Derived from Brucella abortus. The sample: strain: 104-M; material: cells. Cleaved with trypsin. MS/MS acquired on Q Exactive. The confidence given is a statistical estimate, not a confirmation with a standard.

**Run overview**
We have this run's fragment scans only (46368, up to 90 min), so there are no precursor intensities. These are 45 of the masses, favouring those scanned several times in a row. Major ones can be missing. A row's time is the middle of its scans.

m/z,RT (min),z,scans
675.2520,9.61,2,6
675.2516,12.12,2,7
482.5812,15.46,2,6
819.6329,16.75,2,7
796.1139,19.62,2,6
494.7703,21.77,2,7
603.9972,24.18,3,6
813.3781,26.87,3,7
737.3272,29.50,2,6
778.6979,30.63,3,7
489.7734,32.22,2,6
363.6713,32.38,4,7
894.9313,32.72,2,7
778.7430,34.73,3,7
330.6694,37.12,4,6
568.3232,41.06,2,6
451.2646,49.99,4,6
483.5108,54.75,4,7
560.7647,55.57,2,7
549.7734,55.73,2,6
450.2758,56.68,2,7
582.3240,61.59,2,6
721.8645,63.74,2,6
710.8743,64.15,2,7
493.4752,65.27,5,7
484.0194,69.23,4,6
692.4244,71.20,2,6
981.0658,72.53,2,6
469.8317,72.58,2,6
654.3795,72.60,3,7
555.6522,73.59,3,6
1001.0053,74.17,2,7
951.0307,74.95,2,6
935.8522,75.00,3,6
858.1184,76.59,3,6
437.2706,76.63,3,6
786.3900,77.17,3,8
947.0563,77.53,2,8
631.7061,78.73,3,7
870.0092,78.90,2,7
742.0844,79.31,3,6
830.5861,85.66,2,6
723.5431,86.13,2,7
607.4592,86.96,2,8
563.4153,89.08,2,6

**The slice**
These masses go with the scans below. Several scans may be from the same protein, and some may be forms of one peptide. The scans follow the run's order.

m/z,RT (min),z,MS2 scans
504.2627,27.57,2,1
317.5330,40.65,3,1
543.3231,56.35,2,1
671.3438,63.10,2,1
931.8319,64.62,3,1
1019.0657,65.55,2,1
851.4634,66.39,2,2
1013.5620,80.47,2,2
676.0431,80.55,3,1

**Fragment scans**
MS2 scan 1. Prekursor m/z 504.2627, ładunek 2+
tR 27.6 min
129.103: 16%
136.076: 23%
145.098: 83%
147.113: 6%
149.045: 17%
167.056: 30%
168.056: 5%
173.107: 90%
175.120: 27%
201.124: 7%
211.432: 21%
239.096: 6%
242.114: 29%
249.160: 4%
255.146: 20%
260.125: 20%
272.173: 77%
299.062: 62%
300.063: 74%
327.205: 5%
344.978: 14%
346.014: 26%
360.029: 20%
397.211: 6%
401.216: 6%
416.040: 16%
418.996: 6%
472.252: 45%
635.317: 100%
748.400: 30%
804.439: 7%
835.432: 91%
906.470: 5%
Leading candidate: TASLYAEPR
ID confidence: very strong
From: Penicillin-binding protein (BruAb1_1432, Q57C72)
Peak labels: Imm-Y at 136.08 | a2 at 145.10 | y1 at 175.12 | internal SL at 201.12 | b3-H2O at 242.11 | y2-NH3 at 255.15 | b3 at 260.13 | y2 at 272.17 | y3 at 401.22 | y4 at 472.25 | y5 at 635.32 | y6 at 748.40 | y7 at 835.43 | y8 at 906.47

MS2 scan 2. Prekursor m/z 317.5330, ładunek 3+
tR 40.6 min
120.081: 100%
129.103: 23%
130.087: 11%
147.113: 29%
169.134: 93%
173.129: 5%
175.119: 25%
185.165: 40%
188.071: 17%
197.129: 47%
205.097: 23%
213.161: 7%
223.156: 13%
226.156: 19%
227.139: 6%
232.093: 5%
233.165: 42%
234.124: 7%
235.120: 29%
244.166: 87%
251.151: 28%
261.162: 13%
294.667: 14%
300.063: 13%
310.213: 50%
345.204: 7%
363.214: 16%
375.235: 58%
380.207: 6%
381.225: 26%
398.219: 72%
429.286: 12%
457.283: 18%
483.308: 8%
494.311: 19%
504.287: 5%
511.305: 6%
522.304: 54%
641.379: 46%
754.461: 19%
Leading candidate: PVLFLHPK
ID confidence: very strong
From: methylmalonyl-CoA epimerase (BruAb1_0832, Q57DT5)
Peak labels: Imm-F at 120.08 | y1-H2O at 129.10 | y1-NH3 at 130.09 | y1 at 147.11 | a2 at 169.13 | internal VL-CO at 185.17 | b2 at 197.13 | internal VL at 213.16 | internal LH-CO at 223.16 | y2-H2O at 226.16 | y2-NH3 at 227.14 | internal LF-CO at 233.17 | internal HP at 235.12 | y2 at 244.17 | internal LH at 251.15 | internal LF at 261.16 | b3 at 310.21 | y3-H2O at 363.21 | y3 at 381.23 | internal FLH at 398.22 | a4 at 429.29 | b4 at 457.28 | y4 at 494.31 | internal LFLH at 511.31 | y5 at 641.38 | y6 at 754.46

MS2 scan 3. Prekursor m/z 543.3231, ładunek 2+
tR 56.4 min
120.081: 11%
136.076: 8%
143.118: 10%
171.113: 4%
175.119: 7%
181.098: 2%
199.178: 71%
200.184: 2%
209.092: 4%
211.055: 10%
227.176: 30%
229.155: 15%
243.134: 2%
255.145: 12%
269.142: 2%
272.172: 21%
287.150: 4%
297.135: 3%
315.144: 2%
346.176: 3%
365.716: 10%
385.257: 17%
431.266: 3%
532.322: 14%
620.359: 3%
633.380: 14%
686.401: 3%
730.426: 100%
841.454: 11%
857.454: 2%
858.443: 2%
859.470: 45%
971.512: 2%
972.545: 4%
Leading candidate: LIEPTFLPR
ID confidence: very strong
From: Penicillin-binding protein (BruAb1_1432, Q57C72)
Peak labels: Imm-F at 120.08 | y1 at 175.12 | a2 at 199.18 | b2 at 227.18 | internal IE at 243.13 | y2-NH3 at 255.15 | y2 at 272.17 | internal PTF at 346.18 | y6++ at 365.72 | y3 at 385.26 | y4 at 532.32 | y6 at 730.43 | y7-H2O at 841.45 | y7 at 859.47 | y8 at 972.55

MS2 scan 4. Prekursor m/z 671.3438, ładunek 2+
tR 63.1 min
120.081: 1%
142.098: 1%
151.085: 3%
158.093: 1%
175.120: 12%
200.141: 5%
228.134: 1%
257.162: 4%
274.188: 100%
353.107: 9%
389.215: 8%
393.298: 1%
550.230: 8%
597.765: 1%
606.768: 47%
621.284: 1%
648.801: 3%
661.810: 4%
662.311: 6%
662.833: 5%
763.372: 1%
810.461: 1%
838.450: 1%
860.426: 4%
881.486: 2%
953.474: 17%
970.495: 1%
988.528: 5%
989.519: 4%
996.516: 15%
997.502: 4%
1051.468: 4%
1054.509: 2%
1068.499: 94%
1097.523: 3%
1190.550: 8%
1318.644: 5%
Leading candidate: not identified

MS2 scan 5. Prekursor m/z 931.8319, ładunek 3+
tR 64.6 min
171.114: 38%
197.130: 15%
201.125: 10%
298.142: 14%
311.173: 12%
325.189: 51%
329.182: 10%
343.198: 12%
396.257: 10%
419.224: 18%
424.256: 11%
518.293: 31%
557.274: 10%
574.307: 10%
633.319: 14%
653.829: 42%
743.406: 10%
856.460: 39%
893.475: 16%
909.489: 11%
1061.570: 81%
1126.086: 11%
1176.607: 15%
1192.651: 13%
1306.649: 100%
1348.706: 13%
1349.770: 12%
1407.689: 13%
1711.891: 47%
Leading candidate: LGATVTEPEALPEHGVTVVFIDVGNTK
ID confidence: strong
From: methylmalonyl-CoA epimerase (BruAb1_0832, Q57DT5)
Peak labels: b2 at 171.11 | internal TV at 201.13 | internal PEA at 298.14 | b4-H2O at 325.19 | internal GATV at 329.18 | b4 at 343.20 | y4 at 419.22 | b5-H2O at 424.26 | y5 at 518.29 | y6 at 633.32 | y14++ at 743.41 | y16++ at 856.46 | y8 at 893.48 | y20++ at 1061.57 | y21++ at 1126.09 | y22++ at 1176.61 | y11 at 1192.65 | y16 at 1711.89

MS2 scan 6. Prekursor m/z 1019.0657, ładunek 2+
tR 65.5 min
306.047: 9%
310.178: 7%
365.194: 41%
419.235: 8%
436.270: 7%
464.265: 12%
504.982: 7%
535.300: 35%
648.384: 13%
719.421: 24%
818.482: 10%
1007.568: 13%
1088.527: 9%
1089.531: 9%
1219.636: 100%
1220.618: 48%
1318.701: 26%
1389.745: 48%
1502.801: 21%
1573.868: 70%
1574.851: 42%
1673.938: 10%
Leading candidate: LNHVAIAVPDLEAATALYR
ID confidence: strong
From: methylmalonyl-CoA epimerase (BruAb1_0832, Q57DT5)
Peak labels: b3 at 365.19 | a4 at 436.27 | b4 at 464.27 | b5 at 535.30 | b6 at 648.38 | b7 at 719.42 | b8 at 818.48 | y9 at 1007.57 | y11 at 1219.64 | y12 at 1318.70 | y13 at 1389.75 | y15 at 1573.87

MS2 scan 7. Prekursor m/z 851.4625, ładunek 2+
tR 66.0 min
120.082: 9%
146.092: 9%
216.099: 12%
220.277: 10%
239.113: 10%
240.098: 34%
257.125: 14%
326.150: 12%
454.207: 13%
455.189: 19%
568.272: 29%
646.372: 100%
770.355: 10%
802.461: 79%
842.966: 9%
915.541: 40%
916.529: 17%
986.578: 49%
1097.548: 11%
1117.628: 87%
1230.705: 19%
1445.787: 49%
Leading candidate: QQSQIMALGVPGIGFR
ID confidence: strong
From: Penicillin-binding protein (BruAb1_1432, Q57C72)
Peak labels: Imm-F at 120.08 | internal QS at 216.10 | b2-H2O at 239.11 | b2-NH3 at 240.10 | b2 at 257.13 | b3-H2O at 326.15 | b4-H2O at 454.21 | b4-NH3 at 455.19 | b5-NH3 at 568.27 | y6 at 646.37 | b7-NH3 at 770.36 | y8 at 802.46 | y9 at 915.54 | y10 at 986.58 | y11 at 1117.63 | y12 at 1230.71 | y14 at 1445.79

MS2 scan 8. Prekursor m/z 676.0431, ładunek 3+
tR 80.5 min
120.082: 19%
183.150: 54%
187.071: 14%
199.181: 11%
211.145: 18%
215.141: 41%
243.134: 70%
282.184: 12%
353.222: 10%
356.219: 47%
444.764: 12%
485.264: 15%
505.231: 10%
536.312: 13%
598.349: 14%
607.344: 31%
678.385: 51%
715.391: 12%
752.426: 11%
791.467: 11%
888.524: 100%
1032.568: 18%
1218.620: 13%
Leading candidate: IELLEPLGEGSPIAAFLEK
ID confidence: very strong
From: methylmalonyl-CoA epimerase (BruAb1_0832, Q57DT5)
Peak labels: Imm-F at 120.08 | internal PL-CO at 183.15 | internal GE at 187.07 | internal PL at 211.15 | a2 at 215.14 | b2 at 243.13 | internal PIA at 282.18 | internal PIAA at 353.22 | b3 at 356.22 | y8++ at 444.76 | internal ELLE at 485.26 | y4 at 536.31 | b5 at 598.35 | y5 at 607.34 | y6 at 678.39 | y7 at 791.47 | y8 at 888.52 | y10 at 1032.57 | y12 at 1218.62

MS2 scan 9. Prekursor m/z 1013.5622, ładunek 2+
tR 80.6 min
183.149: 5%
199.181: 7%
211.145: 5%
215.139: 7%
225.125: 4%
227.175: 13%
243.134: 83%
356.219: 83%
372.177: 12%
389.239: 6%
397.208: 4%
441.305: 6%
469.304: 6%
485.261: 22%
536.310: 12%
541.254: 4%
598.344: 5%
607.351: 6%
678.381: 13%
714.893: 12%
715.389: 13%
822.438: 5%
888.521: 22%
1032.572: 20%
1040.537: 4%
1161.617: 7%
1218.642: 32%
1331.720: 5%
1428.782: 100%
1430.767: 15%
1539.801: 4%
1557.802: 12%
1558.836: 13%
Same neutral mass as scan 8, in a different charge state and at about the same time. The peaks in common include that scan's b3, b5, y4, y5, y6, y8, y10 and y12.
Leading candidate: IELLEPLGEGSPIAAFLEK
ID confidence: very strong
From: methylmalonyl-CoA epimerase (BruAb1_0832, Q57DT5)
Peak labels: internal PL-CO at 183.15 | internal LL-CO at 199.18 | internal PL at 211.15 | a2 at 215.14 | b2-H2O at 225.13 | internal LL at 227.18 | b2 at 243.13 | b3 at 356.22 | y3 at 389.24 | internal EPLG at 397.21 | a4 at 441.31 | b4 at 469.30 | internal ELLE at 485.26 | y4 at 536.31 | b5 at 598.34 | y5 at 607.35 | y6 at 678.38 | y14++ at 714.89 | y14++ 13C at 715.39 | y8 at 888.52 | y10 at 1032.57 | y11 at 1161.62 | y12 at 1218.64 | y13 at 1331.72 | y14 at 1428.78 | y15-H2O at 1539.80 | y15 at 1557.80

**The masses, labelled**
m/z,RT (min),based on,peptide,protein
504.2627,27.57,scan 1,TASLYAEPR,Penicillin-binding protein (Q57C72)
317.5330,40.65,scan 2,PVLFLHPK,methylmalonyl-CoA epimerase (Q57DT5)
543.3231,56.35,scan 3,LIEPTFLPR,Penicillin-binding protein (Q57C72)
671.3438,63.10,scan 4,no label,-
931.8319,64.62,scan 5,LGATVTEPEALPEHGVTVVFIDVGNTK,methylmalonyl-CoA epimerase (Q57DT5)
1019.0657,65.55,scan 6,LNHVAIAVPDLEAATALYR,methylmalonyl-CoA epimerase (Q57DT5)
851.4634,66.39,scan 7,QQSQIMALGVPGIGFR,Penicillin-binding protein (Q57C72)
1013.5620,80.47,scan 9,IELLEPLGEGSPIAAFLEK,methylmalonyl-CoA epimerase (Q57DT5)
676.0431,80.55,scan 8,IELLEPLGEGSPIAAFLEK,methylmalonyl-CoA epimerase (Q57DT5)

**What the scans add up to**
- Scans 1, 3 and 7: 3 peptides of Penicillin-binding protein (BruAb1_1432, Q57C72). These scans cover residues 108-116, 161-176 and 441-449 of its 607 residues.
- Scans 2, 5, 6, 8 and 9: 4 peptides of methylmalonyl-CoA epimerase (BruAb1_0832, Q57DT5). These scans cover residues 5-23, 26-71 and 115-122 of its 134 residues.